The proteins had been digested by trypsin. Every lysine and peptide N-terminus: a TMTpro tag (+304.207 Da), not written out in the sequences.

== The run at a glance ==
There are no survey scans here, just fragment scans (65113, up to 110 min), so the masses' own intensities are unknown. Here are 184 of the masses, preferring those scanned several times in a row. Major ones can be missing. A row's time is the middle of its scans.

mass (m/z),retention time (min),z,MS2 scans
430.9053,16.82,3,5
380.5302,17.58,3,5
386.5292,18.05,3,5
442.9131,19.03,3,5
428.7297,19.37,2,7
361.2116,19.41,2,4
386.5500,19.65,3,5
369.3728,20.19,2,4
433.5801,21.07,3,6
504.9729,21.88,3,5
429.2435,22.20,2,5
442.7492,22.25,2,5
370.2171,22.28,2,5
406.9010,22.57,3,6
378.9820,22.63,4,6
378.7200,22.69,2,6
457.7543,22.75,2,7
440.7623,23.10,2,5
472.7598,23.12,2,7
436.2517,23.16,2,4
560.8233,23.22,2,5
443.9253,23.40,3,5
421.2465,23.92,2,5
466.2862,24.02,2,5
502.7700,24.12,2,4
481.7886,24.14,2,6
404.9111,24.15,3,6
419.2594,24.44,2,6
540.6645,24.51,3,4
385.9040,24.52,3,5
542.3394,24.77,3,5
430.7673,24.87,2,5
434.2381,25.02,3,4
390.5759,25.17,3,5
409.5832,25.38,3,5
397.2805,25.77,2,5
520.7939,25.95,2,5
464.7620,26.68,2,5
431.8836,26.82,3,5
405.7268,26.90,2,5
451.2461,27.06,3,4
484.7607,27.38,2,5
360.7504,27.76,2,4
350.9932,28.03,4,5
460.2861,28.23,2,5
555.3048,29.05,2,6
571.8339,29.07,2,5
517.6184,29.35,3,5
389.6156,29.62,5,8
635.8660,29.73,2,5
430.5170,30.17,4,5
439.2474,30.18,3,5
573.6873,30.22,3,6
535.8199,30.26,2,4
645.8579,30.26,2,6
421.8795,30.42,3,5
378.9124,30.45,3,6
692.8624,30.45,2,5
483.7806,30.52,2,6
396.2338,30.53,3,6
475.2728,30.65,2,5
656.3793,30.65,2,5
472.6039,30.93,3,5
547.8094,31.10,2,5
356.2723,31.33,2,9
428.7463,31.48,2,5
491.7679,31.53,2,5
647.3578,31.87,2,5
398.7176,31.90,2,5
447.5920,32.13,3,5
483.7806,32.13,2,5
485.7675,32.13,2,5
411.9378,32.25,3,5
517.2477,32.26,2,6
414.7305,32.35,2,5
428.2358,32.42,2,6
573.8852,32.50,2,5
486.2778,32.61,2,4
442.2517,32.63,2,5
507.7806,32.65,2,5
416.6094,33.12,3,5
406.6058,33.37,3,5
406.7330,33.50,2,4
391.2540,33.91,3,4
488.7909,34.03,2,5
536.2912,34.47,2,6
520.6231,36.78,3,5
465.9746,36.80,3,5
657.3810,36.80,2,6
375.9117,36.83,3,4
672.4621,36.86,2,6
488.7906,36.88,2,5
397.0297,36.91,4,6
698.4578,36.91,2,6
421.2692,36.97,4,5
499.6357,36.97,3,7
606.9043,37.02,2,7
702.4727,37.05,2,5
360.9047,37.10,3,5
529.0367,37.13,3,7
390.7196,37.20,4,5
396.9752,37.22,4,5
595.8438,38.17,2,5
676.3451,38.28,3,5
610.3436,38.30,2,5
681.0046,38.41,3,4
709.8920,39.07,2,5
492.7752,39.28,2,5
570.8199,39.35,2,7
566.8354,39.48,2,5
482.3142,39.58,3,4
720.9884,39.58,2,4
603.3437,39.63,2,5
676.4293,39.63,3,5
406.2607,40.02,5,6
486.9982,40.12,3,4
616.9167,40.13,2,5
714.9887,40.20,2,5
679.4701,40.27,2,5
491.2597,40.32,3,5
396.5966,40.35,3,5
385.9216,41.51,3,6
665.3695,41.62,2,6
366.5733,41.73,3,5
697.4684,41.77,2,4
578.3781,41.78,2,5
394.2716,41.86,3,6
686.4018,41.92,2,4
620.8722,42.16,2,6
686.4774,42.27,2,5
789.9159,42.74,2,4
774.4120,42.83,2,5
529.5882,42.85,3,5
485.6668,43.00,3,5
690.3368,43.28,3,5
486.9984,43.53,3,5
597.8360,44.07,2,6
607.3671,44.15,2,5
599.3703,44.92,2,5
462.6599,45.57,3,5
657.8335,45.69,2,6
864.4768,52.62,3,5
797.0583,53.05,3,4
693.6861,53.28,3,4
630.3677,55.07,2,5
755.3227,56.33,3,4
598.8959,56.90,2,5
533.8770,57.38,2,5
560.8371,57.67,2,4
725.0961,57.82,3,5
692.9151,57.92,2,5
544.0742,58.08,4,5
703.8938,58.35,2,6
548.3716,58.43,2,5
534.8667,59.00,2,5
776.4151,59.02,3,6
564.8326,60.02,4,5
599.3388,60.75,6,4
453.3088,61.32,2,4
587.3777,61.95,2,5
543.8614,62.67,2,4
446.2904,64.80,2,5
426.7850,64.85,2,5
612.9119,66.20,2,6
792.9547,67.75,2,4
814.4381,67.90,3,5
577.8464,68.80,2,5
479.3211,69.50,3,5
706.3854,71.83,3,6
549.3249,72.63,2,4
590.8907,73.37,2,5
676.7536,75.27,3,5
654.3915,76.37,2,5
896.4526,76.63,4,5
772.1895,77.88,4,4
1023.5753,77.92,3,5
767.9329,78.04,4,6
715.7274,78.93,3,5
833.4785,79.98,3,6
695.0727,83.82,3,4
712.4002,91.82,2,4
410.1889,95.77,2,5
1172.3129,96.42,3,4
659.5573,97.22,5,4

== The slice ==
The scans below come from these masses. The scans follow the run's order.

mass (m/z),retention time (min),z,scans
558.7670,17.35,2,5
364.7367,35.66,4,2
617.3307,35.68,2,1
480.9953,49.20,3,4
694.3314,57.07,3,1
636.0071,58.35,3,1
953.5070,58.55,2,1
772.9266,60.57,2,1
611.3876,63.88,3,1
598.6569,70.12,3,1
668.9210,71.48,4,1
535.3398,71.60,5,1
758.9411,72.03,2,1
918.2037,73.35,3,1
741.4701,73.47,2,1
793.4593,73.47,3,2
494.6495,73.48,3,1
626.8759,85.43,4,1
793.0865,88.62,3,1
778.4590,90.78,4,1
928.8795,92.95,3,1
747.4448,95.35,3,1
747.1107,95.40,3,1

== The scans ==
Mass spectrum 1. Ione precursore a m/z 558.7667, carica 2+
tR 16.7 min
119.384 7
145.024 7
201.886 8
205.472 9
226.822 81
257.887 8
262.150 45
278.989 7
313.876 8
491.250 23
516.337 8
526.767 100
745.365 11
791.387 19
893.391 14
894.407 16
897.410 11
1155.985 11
Rank 1: no reliable match

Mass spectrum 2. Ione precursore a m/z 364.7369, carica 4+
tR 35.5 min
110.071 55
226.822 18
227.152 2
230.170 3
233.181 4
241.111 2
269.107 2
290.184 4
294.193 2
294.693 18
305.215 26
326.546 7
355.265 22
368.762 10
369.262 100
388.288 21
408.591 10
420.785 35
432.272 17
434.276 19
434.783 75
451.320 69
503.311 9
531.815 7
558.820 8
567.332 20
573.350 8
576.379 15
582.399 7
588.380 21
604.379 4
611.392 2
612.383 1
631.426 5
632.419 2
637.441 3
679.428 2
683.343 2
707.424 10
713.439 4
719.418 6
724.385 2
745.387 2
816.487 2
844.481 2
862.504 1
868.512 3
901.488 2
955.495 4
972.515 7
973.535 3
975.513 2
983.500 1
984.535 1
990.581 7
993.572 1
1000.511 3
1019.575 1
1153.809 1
Rank 1: none found

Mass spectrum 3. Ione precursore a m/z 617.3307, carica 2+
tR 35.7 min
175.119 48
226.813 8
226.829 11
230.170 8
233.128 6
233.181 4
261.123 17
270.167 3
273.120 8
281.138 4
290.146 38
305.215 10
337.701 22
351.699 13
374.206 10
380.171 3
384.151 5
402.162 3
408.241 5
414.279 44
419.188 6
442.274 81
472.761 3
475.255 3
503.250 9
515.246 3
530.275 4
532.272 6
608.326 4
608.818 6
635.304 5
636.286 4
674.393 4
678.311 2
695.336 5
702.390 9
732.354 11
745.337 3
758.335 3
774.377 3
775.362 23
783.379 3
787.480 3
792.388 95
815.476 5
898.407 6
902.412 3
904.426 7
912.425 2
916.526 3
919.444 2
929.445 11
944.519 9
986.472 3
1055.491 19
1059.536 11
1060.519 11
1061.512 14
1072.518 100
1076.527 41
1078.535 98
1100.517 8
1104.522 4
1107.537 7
Rank 1: HPYLEDR - secure
Identified fragments:
| m/z | ion |
|---|---|
| 175.119 | y1 |
| 233.128 | int. PY-CO |
| 261.123 | int. PY |
| 273.120 | y2-NH3 |
| 290.146 | y2 |
| 305.215 | whole tag |
| 374.206 | int. PYL |
| 402.162 | y3-NH3 |
| 408.241 | b4++ |
| 414.279 | a1 |
| 419.188 | y3 |
| 442.274 | b1 |
| 472.761 | b5++ |
| 503.250 | int. PYLE |
| 515.246 | y4-NH3 |
| 530.275 | b6++ |
| 532.272 | y4 |
| 608.326 | prec-H2O++ |
| 608.818 | prec-NH3++ |
| 674.393 | a3 |
| 678.311 | y5-NH3 |
| 695.336 | y5 |
| 702.390 | b3 |
| 774.377 | y6-H2O |
| 775.362 | y6-NH3 |
| 787.480 | a4 |
| 792.388 | y6 |
| 815.476 | b4 |
| 916.526 | a5 |
| 944.519 | b5 |
| 1059.536 | b6 |

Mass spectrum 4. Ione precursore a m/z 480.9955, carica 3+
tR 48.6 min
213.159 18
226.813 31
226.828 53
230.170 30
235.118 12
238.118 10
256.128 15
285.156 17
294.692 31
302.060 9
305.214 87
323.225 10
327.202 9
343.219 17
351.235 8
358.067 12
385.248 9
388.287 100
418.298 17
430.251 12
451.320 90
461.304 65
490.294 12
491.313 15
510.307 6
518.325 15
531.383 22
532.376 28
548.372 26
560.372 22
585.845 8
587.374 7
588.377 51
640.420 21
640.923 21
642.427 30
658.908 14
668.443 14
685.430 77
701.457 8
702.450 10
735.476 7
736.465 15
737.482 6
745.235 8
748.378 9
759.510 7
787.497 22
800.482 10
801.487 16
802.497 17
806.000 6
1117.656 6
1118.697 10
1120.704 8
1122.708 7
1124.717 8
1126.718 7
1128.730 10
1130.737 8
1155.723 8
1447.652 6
Rank 1: no reliable match

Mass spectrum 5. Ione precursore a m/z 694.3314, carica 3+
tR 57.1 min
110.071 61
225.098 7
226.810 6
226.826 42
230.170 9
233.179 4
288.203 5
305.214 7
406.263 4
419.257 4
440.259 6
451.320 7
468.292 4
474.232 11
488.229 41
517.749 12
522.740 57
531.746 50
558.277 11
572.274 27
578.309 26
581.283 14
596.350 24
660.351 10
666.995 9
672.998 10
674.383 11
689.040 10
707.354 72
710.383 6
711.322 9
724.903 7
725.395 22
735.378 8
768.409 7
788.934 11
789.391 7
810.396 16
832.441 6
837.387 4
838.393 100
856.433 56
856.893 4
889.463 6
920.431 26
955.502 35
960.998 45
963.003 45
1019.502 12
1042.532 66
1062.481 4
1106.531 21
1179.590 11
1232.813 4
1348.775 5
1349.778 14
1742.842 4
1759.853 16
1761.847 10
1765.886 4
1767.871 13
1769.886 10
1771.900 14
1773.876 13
Rank 1: TGDEMHSVMEAGPM[Oxidation]LR - secure
Identified fragments:
| m/z | ion |
|---|---|
| 110.071 | H immonium |
| 225.098 | int. HS |
| 288.203 | y2 |
| 305.214 | whole tag |
| 406.263 | b1 |
| 468.292 | y4-CH4SO |
| 488.229 | b6++ |
| 522.740 | b7-H2O++ |
| 531.746 | b7++ |
| 572.274 | b8-H2O++ |
| 578.309 | b3 |
| 581.283 | b8++ |
| 596.350 | y6-CH4SO |
| 660.351 | y6 |
| 672.998 | prec-CH4SO+++ |
| 707.354 | b4 |
| 711.322 | b10++ |
| 725.395 | y7-CH4SO |
| 789.391 | y7 |
| 810.396 | a5 |
| 838.393 | b5 |
| 856.433 | y8-CH4SO |
| 920.431 | y8 |
| 955.502 | y9-CH4SO |
| 1019.502 | y9 |
| 1042.532 | y10-CH4SO |
| 1062.481 | b7 |
| 1106.531 | y10 |
| 1179.590 | y11-CH4SO |

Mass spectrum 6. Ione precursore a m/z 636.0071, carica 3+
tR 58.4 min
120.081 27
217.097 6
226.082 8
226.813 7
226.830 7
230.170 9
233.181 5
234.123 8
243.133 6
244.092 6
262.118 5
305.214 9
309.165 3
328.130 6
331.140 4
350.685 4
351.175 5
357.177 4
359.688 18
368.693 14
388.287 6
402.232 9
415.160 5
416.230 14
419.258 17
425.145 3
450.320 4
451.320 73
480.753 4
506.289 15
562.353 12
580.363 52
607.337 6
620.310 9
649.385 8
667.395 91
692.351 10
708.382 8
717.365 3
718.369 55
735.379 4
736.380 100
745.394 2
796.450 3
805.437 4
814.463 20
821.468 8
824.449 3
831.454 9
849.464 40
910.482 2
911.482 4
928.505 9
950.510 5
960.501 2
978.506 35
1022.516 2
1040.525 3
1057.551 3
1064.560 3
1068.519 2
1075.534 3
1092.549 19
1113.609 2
Rank 1: NSETLENFSEK - secure
Identified fragments:
| m/z | ion |
|---|---|
| 120.081 | F immonium |
| 226.082 | int. EN-H2O |
| 234.123 | int. NF-CO |
| 243.133 | int. LE |
| 244.092 | int. EN |
| 262.118 | int. NF |
| 305.214 | whole tag |
| 357.177 | int. LEN |
| 419.258 | b1 |
| 451.320 | y1 |
| 506.289 | b2 |
| 562.353 | y2-H2O |
| 580.363 | y2 |
| 607.337 | a3 |
| 649.385 | y3-H2O |
| 667.395 | y3 |
| 692.351 | y9-NH3++ |
| 708.382 | a4 |
| 718.369 | b4-H2O |
| 735.379 | y10-H2O++ |
| 736.380 | b4 |
| 796.450 | y4-H2O |
| 814.463 | y4 |
| 821.468 | a5 |
| 831.454 | b5-H2O |
| 849.464 | b5 |
| 911.482 | y5-NH3 |
| 928.505 | y5 |
| 950.510 | a6 |
| 960.501 | b6-H2O |
| 978.506 | b6 |
| 1040.525 | y6-NH3 |
| 1057.551 | y6 |
| 1064.560 | a7 |
| 1092.549 | b7 |

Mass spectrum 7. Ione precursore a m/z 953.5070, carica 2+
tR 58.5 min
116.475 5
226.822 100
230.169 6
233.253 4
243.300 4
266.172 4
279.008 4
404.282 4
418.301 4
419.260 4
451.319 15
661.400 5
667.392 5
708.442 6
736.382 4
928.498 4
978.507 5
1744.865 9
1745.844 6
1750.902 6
The same neutral mass as scan 6, in a different charge state and at about the same time. Recurring here: scan 6's b1, b4, b6, y1, y3 and y5.
Rank 1: NSETLENFSEK - secure
Identified fragments:
| m/z | ion |
|---|---|
| 419.260 | b1 |
| 451.319 | y1 |
| 667.392 | y3 |
| 736.382 | b4 |
| 928.498 | y5 |
| 978.507 | b6 |

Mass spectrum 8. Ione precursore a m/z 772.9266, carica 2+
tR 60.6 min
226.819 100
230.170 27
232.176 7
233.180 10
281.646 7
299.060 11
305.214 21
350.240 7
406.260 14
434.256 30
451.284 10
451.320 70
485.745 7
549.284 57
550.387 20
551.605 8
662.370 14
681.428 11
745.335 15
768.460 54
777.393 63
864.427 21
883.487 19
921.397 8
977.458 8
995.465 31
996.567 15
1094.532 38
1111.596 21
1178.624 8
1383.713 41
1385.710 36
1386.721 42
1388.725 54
Rank 1: EDIDSMVK - secure
Identified fragments:
| m/z | ion |
|---|---|
| 305.214 | whole tag |
| 406.260 | a1 |
| 434.256 | b1 |
| 451.320 | y1 |
| 549.284 | b2 |
| 550.387 | y2 |
| 662.370 | b3 |
| 681.428 | y3 |
| 768.460 | y4 |
| 777.393 | b4 |
| 864.427 | b5 |
| 883.487 | y5 |
| 977.458 | b6-H2O |
| 995.465 | b6 |
| 996.567 | y6 |
| 1094.532 | b7 |
| 1111.596 | y7 |

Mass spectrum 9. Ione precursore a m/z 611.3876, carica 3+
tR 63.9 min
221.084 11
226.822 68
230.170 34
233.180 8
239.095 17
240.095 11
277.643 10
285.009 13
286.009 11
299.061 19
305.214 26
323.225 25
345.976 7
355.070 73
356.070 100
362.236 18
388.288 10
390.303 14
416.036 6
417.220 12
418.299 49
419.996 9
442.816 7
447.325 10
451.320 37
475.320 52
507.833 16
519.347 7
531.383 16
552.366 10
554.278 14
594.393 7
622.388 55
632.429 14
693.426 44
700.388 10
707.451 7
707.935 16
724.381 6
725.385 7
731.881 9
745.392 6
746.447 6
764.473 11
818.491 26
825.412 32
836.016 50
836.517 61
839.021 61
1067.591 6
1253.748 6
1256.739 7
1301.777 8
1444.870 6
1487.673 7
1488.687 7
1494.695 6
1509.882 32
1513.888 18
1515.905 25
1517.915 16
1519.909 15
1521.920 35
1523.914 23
Rank 1: LITADMKK - probable
Identified fragments:
| m/z | ion |
|---|---|
| 305.214 | whole tag |
| 390.303 | a1 |
| 418.299 | b1 |
| 451.320 | y1 |
| 507.833 | y3++ |
| 531.383 | b2 |
| 632.429 | b3 |
| 707.935 | y7++ |
| 818.491 | b5 |
| 1301.777 | y6 |

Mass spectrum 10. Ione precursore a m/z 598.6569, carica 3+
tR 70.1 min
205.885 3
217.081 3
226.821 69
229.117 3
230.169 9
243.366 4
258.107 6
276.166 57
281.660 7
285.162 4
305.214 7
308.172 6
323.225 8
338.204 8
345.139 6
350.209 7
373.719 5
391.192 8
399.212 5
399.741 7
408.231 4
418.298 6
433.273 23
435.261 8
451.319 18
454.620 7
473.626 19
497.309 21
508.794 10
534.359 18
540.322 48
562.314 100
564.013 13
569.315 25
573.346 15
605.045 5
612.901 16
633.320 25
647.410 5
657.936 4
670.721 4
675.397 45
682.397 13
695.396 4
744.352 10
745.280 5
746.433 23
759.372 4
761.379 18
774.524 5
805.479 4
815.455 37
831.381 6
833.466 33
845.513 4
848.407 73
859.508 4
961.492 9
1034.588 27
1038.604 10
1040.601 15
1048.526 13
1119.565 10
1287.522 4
Rank 1: QELASISQELDTR - secure
Identified fragments:
| m/z | ion |
|---|---|
| 217.081 | int. DT |
| 229.117 | int. LD |
| 258.107 | int. QE |
| 276.166 | y2 |
| 305.214 | whole tag |
| 345.139 | int. SQE |
| 391.192 | y3 |
| 433.273 | b1 |
| 562.314 | b2 |
| 633.320 | y5 |
| 675.397 | b3 |
| 744.352 | y6-NH3 |
| 746.433 | b4 |
| 761.379 | y6 |
| 815.455 | b5-H2O |
| 831.381 | y7-NH3 |
| 833.466 | b5 |
| 848.407 | y7 |
| 961.492 | y8 |
| 1048.526 | y9 |
| 1119.565 | y10 |

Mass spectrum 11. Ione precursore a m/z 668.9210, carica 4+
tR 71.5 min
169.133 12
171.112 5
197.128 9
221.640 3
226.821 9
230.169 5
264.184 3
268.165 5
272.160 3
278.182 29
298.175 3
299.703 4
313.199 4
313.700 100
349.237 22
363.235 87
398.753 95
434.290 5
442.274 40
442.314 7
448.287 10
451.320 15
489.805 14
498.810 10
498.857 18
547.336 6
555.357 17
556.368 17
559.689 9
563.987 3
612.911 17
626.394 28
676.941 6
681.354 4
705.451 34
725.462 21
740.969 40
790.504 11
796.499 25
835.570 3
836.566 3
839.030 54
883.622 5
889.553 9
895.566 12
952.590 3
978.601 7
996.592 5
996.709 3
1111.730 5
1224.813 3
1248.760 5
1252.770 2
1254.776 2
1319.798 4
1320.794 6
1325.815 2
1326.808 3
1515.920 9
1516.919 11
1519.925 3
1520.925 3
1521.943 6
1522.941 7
Rank 1: HLAVAVTPVAGQLDLKK - secure
Identified fragments:
| m/z | ion |
|---|---|
| 169.133 | int. PV-CO |
| 171.112 | int. AV |
| 197.128 | int. PV |
| 221.640 | b1++ |
| 268.165 | int. PVA |
| 272.160 | int. AVT |
| 278.182 | b2++ |
| 298.175 | int. VTP |
| 313.700 | b3++ |
| 363.235 | b4++ |
| 398.753 | b5++ |
| 434.290 | y1-NH3 |
| 442.274 | b1 |
| 442.314 | y2++ |
| 448.287 | b6++ |
| 451.320 | y1 |
| 489.805 | b7-H2O++ |
| 498.810 | b7++ |
| 498.857 | y3++ |
| 547.336 | b8++ |
| 555.357 | b2 |
| 556.368 | y4++ |
| 559.689 | y10+++ |
| 612.911 | y5++ |
| 626.394 | b3 |
| 676.941 | y6++ |
| 705.451 | y7++ |
| 725.462 | b4 |
| 740.969 | y8++ |
| 790.504 | y9++ |
| 796.499 | b5 |
| 839.030 | y10++ |
| 883.622 | y2 |
| 889.553 | y11++ |
| 895.566 | b6 |
| 978.601 | b7-H2O |
| 996.709 | y3 |
| 1111.730 | y4 |
| 1224.813 | y5 |
| 1320.794 | b11 |

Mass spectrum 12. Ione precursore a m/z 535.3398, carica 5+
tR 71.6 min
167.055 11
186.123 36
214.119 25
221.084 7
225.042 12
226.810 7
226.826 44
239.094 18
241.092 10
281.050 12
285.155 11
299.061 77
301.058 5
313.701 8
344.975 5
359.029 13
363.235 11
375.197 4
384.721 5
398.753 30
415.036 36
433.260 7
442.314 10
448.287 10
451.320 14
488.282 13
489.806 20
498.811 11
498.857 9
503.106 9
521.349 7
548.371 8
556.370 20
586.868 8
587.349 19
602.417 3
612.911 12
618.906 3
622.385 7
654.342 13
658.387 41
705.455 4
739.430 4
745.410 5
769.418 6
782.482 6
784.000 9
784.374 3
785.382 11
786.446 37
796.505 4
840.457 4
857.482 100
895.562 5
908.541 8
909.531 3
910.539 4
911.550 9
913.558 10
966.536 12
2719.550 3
Same neutral mass as scan 11, in a different charge state and at about the same time. Shared peaks include that scan's b6++, b7++, y1, y2++, y3++, y4++, y5++ and y7++.
Rank 1: HLAVAVTPVAGQLDLKK - secure
Identified fragments:
| m/z | ion |
|---|---|
| 313.701 | b3++ |
| 363.235 | b4++ |
| 398.753 | b5++ |
| 442.314 | y2++ |
| 448.287 | b6++ |
| 451.320 | y1 |
| 489.806 | b7-H2O++ |
| 498.811 | b7++ |
| 498.857 | y3++ |
| 556.370 | y4++ |
| 612.911 | y5++ |
| 705.455 | y7++ |
| 796.505 | b5 |
| 895.562 | b6 |

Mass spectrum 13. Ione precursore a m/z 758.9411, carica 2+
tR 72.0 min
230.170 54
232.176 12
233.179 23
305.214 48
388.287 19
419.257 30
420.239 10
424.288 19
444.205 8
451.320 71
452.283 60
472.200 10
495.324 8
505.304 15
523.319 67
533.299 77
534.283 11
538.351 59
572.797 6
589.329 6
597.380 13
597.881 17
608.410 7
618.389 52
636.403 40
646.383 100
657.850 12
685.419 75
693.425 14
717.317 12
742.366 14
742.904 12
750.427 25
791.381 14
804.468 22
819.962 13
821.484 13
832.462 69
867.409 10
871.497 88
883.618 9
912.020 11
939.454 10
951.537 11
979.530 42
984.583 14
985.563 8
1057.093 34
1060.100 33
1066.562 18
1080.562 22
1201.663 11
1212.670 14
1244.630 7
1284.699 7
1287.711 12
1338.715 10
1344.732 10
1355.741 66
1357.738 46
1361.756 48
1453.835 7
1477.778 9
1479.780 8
Rank 1: NNIWFSK - secure
Identified fragments:
| m/z | ion |
|---|---|
| 305.214 | whole tag |
| 419.257 | b1 |
| 451.320 | y1 |
| 505.304 | a2 |
| 533.299 | b2 |
| 538.351 | y2 |
| 618.389 | a3 |
| 646.383 | b3 |
| 685.419 | y3 |
| 750.427 | prec-NH3++ |
| 804.468 | a4 |
| 832.462 | b4 |
| 871.497 | y4 |
| 951.537 | a5 |
| 979.530 | b5 |
| 984.583 | y5 |
| 1066.562 | b6 |

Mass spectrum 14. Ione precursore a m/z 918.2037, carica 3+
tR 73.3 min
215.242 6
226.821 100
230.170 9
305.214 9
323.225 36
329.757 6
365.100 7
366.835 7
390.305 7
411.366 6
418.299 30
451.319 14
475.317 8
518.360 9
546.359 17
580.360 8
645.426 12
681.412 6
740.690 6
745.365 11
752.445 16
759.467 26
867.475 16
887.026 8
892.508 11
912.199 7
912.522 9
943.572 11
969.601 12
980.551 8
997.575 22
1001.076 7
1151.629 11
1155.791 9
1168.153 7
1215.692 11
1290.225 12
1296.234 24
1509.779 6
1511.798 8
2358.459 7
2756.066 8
Rank 1: unknown

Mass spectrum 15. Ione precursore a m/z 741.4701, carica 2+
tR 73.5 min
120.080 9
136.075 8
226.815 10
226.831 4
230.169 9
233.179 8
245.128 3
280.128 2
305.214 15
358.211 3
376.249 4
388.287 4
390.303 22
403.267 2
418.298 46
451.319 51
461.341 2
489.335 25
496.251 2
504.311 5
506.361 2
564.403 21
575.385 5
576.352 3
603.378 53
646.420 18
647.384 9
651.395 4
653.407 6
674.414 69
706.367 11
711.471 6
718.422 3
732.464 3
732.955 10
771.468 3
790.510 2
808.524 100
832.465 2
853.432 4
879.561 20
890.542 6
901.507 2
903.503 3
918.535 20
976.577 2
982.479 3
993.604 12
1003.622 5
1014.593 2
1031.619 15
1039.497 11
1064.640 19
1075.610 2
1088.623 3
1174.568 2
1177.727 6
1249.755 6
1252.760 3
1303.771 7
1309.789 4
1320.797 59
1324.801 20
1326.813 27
Rank 1: LANAPFIK - secure
Identified fragments:
| m/z | ion |
|---|---|
| 120.080 | F immonium |
| 245.128 | int. PF |
| 305.214 | whole tag |
| 358.211 | int. PFI |
| 390.303 | a1 |
| 418.298 | b1 |
| 451.319 | y1 |
| 461.341 | a2 |
| 489.335 | b2 |
| 564.403 | y2 |
| 575.385 | a3 |
| 603.378 | b3 |
| 646.420 | a4 |
| 674.414 | b4 |
| 711.471 | y3 |
| 732.464 | prec-H2O++ |
| 732.955 | prec-NH3++ |
| 771.468 | b5 |
| 790.510 | y4-H2O |
| 808.524 | y4 |
| 879.561 | y5 |
| 890.542 | a6 |
| 901.507 | b6-NH3 |
| 918.535 | b6 |
| 976.577 | y6-NH3 |
| 993.604 | y6 |
| 1003.622 | a7 |
| 1014.593 | b7-NH3 |
| 1031.619 | b7 |
| 1064.640 | y7 |
Probably co-isolated: AQSDFEGYFGG (2+), giving y3 280.128, b2 504.311, b4 706.367, b5 853.432, b6 982.479, b7 1039.497

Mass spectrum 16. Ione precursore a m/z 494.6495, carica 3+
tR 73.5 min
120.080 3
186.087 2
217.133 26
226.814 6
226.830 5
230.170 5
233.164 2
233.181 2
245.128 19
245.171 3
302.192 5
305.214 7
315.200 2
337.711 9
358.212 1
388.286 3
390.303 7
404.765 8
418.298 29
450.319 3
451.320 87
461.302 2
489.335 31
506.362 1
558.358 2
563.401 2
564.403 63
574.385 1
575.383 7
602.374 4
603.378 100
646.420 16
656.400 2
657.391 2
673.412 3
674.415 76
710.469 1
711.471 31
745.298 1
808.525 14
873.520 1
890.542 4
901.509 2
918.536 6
The same neutral mass as scan 15, in a different charge state and at about the same time. Shared peaks include scan 15's b2, b3, b4, b6, y1, y2, y3 and y4.
Rank 1: LANAPFIK - secure
Identified fragments:
| m/z | ion |
|---|---|
| 120.080 | F immonium |
| 186.087 | int. AN |
| 217.133 | int. PF-CO |
| 245.128 | int. PF |
| 305.214 | whole tag |
| 358.212 | int. PFI |
| 390.303 | a1 |
| 404.765 | y4++ |
| 418.298 | b1 |
| 451.320 | y1 |
| 489.335 | b2 |
| 564.403 | y2 |
| 575.383 | a3 |
| 603.378 | b3 |
| 646.420 | a4 |
| 656.400 | b4-H2O |
| 657.391 | b4-NH3 |
| 674.415 | b4 |
| 711.471 | y3 |
| 808.525 | y4 |
| 890.542 | a6 |
| 901.509 | b6-NH3 |
| 918.536 | b6 |

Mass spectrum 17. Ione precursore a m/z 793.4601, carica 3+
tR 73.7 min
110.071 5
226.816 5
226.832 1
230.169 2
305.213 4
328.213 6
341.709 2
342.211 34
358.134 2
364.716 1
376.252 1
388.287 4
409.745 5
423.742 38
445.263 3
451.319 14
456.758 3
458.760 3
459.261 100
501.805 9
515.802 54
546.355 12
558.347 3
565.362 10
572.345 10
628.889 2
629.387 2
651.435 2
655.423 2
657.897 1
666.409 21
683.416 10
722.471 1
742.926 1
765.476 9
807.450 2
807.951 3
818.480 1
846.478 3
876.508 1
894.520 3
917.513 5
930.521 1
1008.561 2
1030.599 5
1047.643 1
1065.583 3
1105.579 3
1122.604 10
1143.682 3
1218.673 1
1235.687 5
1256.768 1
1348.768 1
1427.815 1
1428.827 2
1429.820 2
Rank 1: LGAHYALILGGNEVTNK - uncertain; alternatively IGAHYALILGGNEVTNK - uncertain
Mass alone cannot separate the I and L versions.
Identified fragments, assuming the first:
| m/z | ion |
|---|---|
| 110.071 | H immonium |
| 305.213 | whole tag |
| 342.211 | b4++ |
| 358.134 | int. GGNE |
| 423.742 | b5++ |
| 451.319 | y1 |
| 459.261 | b6++ |
| 515.802 | b7++ |
| 546.355 | b3 |
| 565.362 | y2 |
| 572.345 | b8++ |
| 628.889 | b9++ |
| 629.387 | b9++ isotope |
| 655.423 | a4 |
| 666.409 | y3 |
| 683.416 | b4 |
| 742.926 | b12++ |
| 765.476 | y4 |
| 807.450 | b13++ |
| 807.951 | b13++ isotope |
| 818.480 | a5 |
| 846.478 | b5 |
| 876.508 | y5-H2O |
| 894.520 | y5 |
| 917.513 | b6 |
| 1008.561 | y6 |
| 1030.599 | b7 |
| 1065.583 | y7 |
| 1105.579 | y8-NH3 |
| 1122.604 | y8 |
| 1143.682 | b8 |
| 1218.673 | y9-NH3 |
| 1235.687 | y9 |
| 1256.768 | b9 |
| 1348.768 | y10 |

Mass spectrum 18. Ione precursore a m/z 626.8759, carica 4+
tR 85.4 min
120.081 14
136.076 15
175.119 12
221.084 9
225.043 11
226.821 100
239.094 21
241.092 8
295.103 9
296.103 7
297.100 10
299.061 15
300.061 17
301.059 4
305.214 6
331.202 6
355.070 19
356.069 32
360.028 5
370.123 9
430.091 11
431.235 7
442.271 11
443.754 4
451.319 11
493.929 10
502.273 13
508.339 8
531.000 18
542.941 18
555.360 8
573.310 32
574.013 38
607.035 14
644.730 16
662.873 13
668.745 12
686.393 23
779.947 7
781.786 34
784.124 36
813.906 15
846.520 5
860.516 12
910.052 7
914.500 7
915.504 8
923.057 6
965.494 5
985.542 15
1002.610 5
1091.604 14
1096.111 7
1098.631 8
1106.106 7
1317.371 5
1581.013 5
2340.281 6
Rank 1: RAELEAKLAEVLAAANAR - secure
Identified fragments:
| m/z | ion |
|---|---|
| 175.119 | y1 |
| 305.214 | whole tag |
| 331.202 | b3++ |
| 431.235 | y4 |
| 443.754 | b5-NH3++ |
| 502.273 | y5 |
| 531.000 | b9+++ |
| 573.310 | y6 |
| 574.013 | b10+++ |
| 607.035 | b11+++ |
| 644.730 | b12+++ |
| 686.393 | y7 |
| 860.516 | b10++ |
| 910.052 | b11++ |
| 914.500 | y9 |
| 915.504 | y9 isotope |
| 985.542 | y10 |
| 1098.631 | y11 |

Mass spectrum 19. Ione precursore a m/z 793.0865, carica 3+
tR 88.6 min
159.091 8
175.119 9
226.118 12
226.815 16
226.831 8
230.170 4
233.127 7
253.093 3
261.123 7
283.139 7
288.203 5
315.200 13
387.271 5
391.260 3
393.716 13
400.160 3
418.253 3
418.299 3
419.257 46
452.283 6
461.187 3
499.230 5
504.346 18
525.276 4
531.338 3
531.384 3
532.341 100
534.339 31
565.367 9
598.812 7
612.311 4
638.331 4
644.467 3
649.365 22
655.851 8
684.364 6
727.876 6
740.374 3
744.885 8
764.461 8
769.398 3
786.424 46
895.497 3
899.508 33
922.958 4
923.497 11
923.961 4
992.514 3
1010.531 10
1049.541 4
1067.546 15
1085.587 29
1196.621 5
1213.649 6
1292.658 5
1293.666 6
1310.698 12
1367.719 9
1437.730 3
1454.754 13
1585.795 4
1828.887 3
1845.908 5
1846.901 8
Rank 1: NIPYMSGPQWLHDFVLR - secure
Identified fragments:
| m/z | ion |
|---|---|
| 159.091 | W immonium |
| 175.119 | y1 |
| 226.118 | int. PQ |
| 233.127 | int. PY-CO |
| 253.093 | int. HD |
| 261.123 | int. PY |
| 283.139 | int. GPQ |
| 288.203 | y2 |
| 387.271 | y3 |
| 391.260 | a1 |
| 393.716 | y6++ |
| 400.160 | int. HDF |
| 419.257 | b1 |
| 499.230 | int. HDFV |
| 504.346 | a2 |
| 532.341 | b2 |
| 534.339 | y4 |
| 598.812 | y9-NH3++ |
| 649.365 | y5 |
| 655.851 | y10++ |
| 684.364 | y11++ |
| 727.876 | y12++ |
| 769.398 | y6-NH3 |
| 786.424 | y6 |
| 895.497 | a5 |
| 899.508 | y7 |
| 923.497 | b5 |
| 992.514 | b6-H2O |
| 1010.531 | b6 |
| 1049.541 | b7-H2O |
| 1067.546 | b7 |
| 1085.587 | y8 |
| 1196.621 | y9-NH3 |
| 1213.649 | y9 |
| 1292.658 | b9 |
| 1293.666 | y10-NH3 |
| 1310.698 | y10 |
| 1367.719 | y11 |
| 1437.730 | y12-NH3 |
| 1454.754 | y12 |
| 1585.795 | y13 |
| 1828.887 | y15-NH3 |
| 1845.908 | y15 |
| 1846.901 | y15 isotope |

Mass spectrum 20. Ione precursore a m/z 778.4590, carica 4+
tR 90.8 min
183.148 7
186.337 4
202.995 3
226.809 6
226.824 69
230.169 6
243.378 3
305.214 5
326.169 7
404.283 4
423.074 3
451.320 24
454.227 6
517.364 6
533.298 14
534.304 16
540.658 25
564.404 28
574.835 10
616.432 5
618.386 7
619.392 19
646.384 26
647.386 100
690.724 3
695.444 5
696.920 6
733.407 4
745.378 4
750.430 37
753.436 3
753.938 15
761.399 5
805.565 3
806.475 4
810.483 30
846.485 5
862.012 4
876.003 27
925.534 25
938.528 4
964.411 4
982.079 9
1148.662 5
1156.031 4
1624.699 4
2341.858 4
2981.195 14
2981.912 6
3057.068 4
Rank 1: VLVN[Deamidated]DKGGNLMVLPLDQMLK - probable
Identified fragments:
| m/z | ion |
|---|---|
| 305.214 | whole tag |
| 326.169 | int. PLD |
| 404.283 | b1 |
| 451.320 | y1 |
| 454.227 | int. PLDQ |
| 517.364 | b2 |
| 564.404 | y2 |
| 574.835 | y7++ |
| 616.432 | b3 |
| 695.444 | y3 |
| 696.920 | b8++ |
| 753.938 | b9++ |
| 806.475 | y4-NH3 |
| 810.483 | b10++ |
| 846.485 | b5 |
| 876.003 | b11++ |
| 925.534 | b12++ |
| 938.528 | y5 |
| 982.079 | b13++ |
| 1148.662 | y7 |

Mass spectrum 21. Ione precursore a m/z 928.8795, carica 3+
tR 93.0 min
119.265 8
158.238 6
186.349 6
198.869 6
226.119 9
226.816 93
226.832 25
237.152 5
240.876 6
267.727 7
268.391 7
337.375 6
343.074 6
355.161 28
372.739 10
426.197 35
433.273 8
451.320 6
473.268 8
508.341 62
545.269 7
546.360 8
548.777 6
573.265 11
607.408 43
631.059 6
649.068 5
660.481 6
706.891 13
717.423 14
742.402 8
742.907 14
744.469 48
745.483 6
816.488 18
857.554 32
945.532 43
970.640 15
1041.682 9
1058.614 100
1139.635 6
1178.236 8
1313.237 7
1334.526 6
Rank 1: QIGNVELPQEAFLAILHVGK - secure
Identified fragments:
| m/z | ion |
|---|---|
| 226.119 | int. PQ |
| 355.161 | int. PQE |
| 372.739 | y4++ |
| 426.197 | int. PQEA |
| 433.273 | b1 |
| 451.320 | y1 |
| 508.341 | y2 |
| 546.360 | b2 |
| 573.265 | int. PQEAF |
| 607.408 | y3 |
| 717.423 | b4 |
| 744.469 | y4 |
| 816.488 | b5 |
| 857.554 | y5 |
| 945.532 | b6 |
| 970.640 | y6 |
| 1041.682 | y7 |
| 1058.614 | b7 |

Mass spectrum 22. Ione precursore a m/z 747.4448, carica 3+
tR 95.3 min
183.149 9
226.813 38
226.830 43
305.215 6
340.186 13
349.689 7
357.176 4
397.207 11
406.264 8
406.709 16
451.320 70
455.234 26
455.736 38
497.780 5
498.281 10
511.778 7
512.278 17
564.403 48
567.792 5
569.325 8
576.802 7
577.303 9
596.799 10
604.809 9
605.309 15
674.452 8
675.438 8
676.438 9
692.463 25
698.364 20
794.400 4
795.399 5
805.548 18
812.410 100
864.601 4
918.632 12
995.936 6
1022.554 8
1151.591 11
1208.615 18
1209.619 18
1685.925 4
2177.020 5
Rank 1: TYENPLEGILLQLK at M+1 - secure
Identified fragments:
| m/z | ion |
|---|---|
| 305.215 | whole tag |
| 340.186 | int. PLE |
| 397.207 | int. PLEG |
| 406.264 | b1 |
| 451.320 | y1 |
| 564.403 | y2 |
| 569.325 | b2 |
| 674.452 | y3-H2O |
| 675.438 | y3-NH3 |
| 676.438 | y3-NH3 isotope |
| 692.463 | y3 |
| 698.364 | b3 |
| 794.400 | b4-H2O |
| 795.399 | b4-H2O isotope |
| 805.548 | y4 |
| 812.410 | b4 |
| 918.632 | y5 |
| 1022.554 | b6 |
| 1151.591 | b7 |
| 1208.615 | b8 |
| 1209.619 | b8 isotope |

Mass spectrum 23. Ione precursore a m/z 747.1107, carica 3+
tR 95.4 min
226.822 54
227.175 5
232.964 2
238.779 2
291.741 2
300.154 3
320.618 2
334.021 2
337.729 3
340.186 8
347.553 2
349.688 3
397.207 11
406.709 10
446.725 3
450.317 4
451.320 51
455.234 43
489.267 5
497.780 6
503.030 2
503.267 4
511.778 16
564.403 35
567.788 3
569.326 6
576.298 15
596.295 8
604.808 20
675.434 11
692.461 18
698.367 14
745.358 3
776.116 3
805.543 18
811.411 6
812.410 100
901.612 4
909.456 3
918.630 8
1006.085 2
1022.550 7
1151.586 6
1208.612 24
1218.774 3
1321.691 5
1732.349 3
Rank 1: TYENPLEGILLQLK - secure
Identified fragments:
| m/z | ion |
|---|---|
| 227.175 | int. IL |
| 300.154 | int. LEG |
| 340.186 | int. PLE |
| 397.207 | int. PLEG |
| 451.320 | y1 |
| 564.403 | y2 |
| 569.326 | b2 |
| 675.434 | y3-NH3 |
| 692.461 | y3 |
| 698.367 | b3 |
| 805.543 | y4 |
| 812.410 | b4 |
| 901.612 | y5-NH3 |
| 909.456 | b5 |
| 918.630 | y5 |
| 1022.550 | b6 |
| 1151.586 | b7 |
| 1208.612 | b8 |
| 1321.691 | b9 |

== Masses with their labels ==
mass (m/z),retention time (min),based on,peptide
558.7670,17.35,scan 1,no label
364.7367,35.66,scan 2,no label
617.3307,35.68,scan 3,HPYLEDR
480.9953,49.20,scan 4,no label
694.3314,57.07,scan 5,TGDEMHSVMEAGPM[Oxidation]LR
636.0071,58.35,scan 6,NSETLENFSEK
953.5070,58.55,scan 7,NSETLENFSEK
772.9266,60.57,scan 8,EDIDSMVK
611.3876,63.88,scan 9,LITADMKK
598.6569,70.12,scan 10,QELASISQELDTR
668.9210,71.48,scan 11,HLAVAVTPVAGQLDLKK
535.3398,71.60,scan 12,HLAVAVTPVAGQLDLKK
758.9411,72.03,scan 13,NNIWFSK
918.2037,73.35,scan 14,no label
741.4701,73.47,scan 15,LANAPFIK
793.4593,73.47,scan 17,LGAHYALILGGNEVTNK (I or L uncertain)
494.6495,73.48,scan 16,LANAPFIK
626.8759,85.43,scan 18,RAELEAKLAEVLAAANAR
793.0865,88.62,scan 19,NIPYMSGPQWLHDFVLR
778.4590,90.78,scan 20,VLVN[Deamidated]DKGGNLMVLPLDQMLK
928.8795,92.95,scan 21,QIGNVELPQEAFLAILHVGK
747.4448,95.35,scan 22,TYENPLEGILLQLK at M+1
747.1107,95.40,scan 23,TYENPLEGILLQLK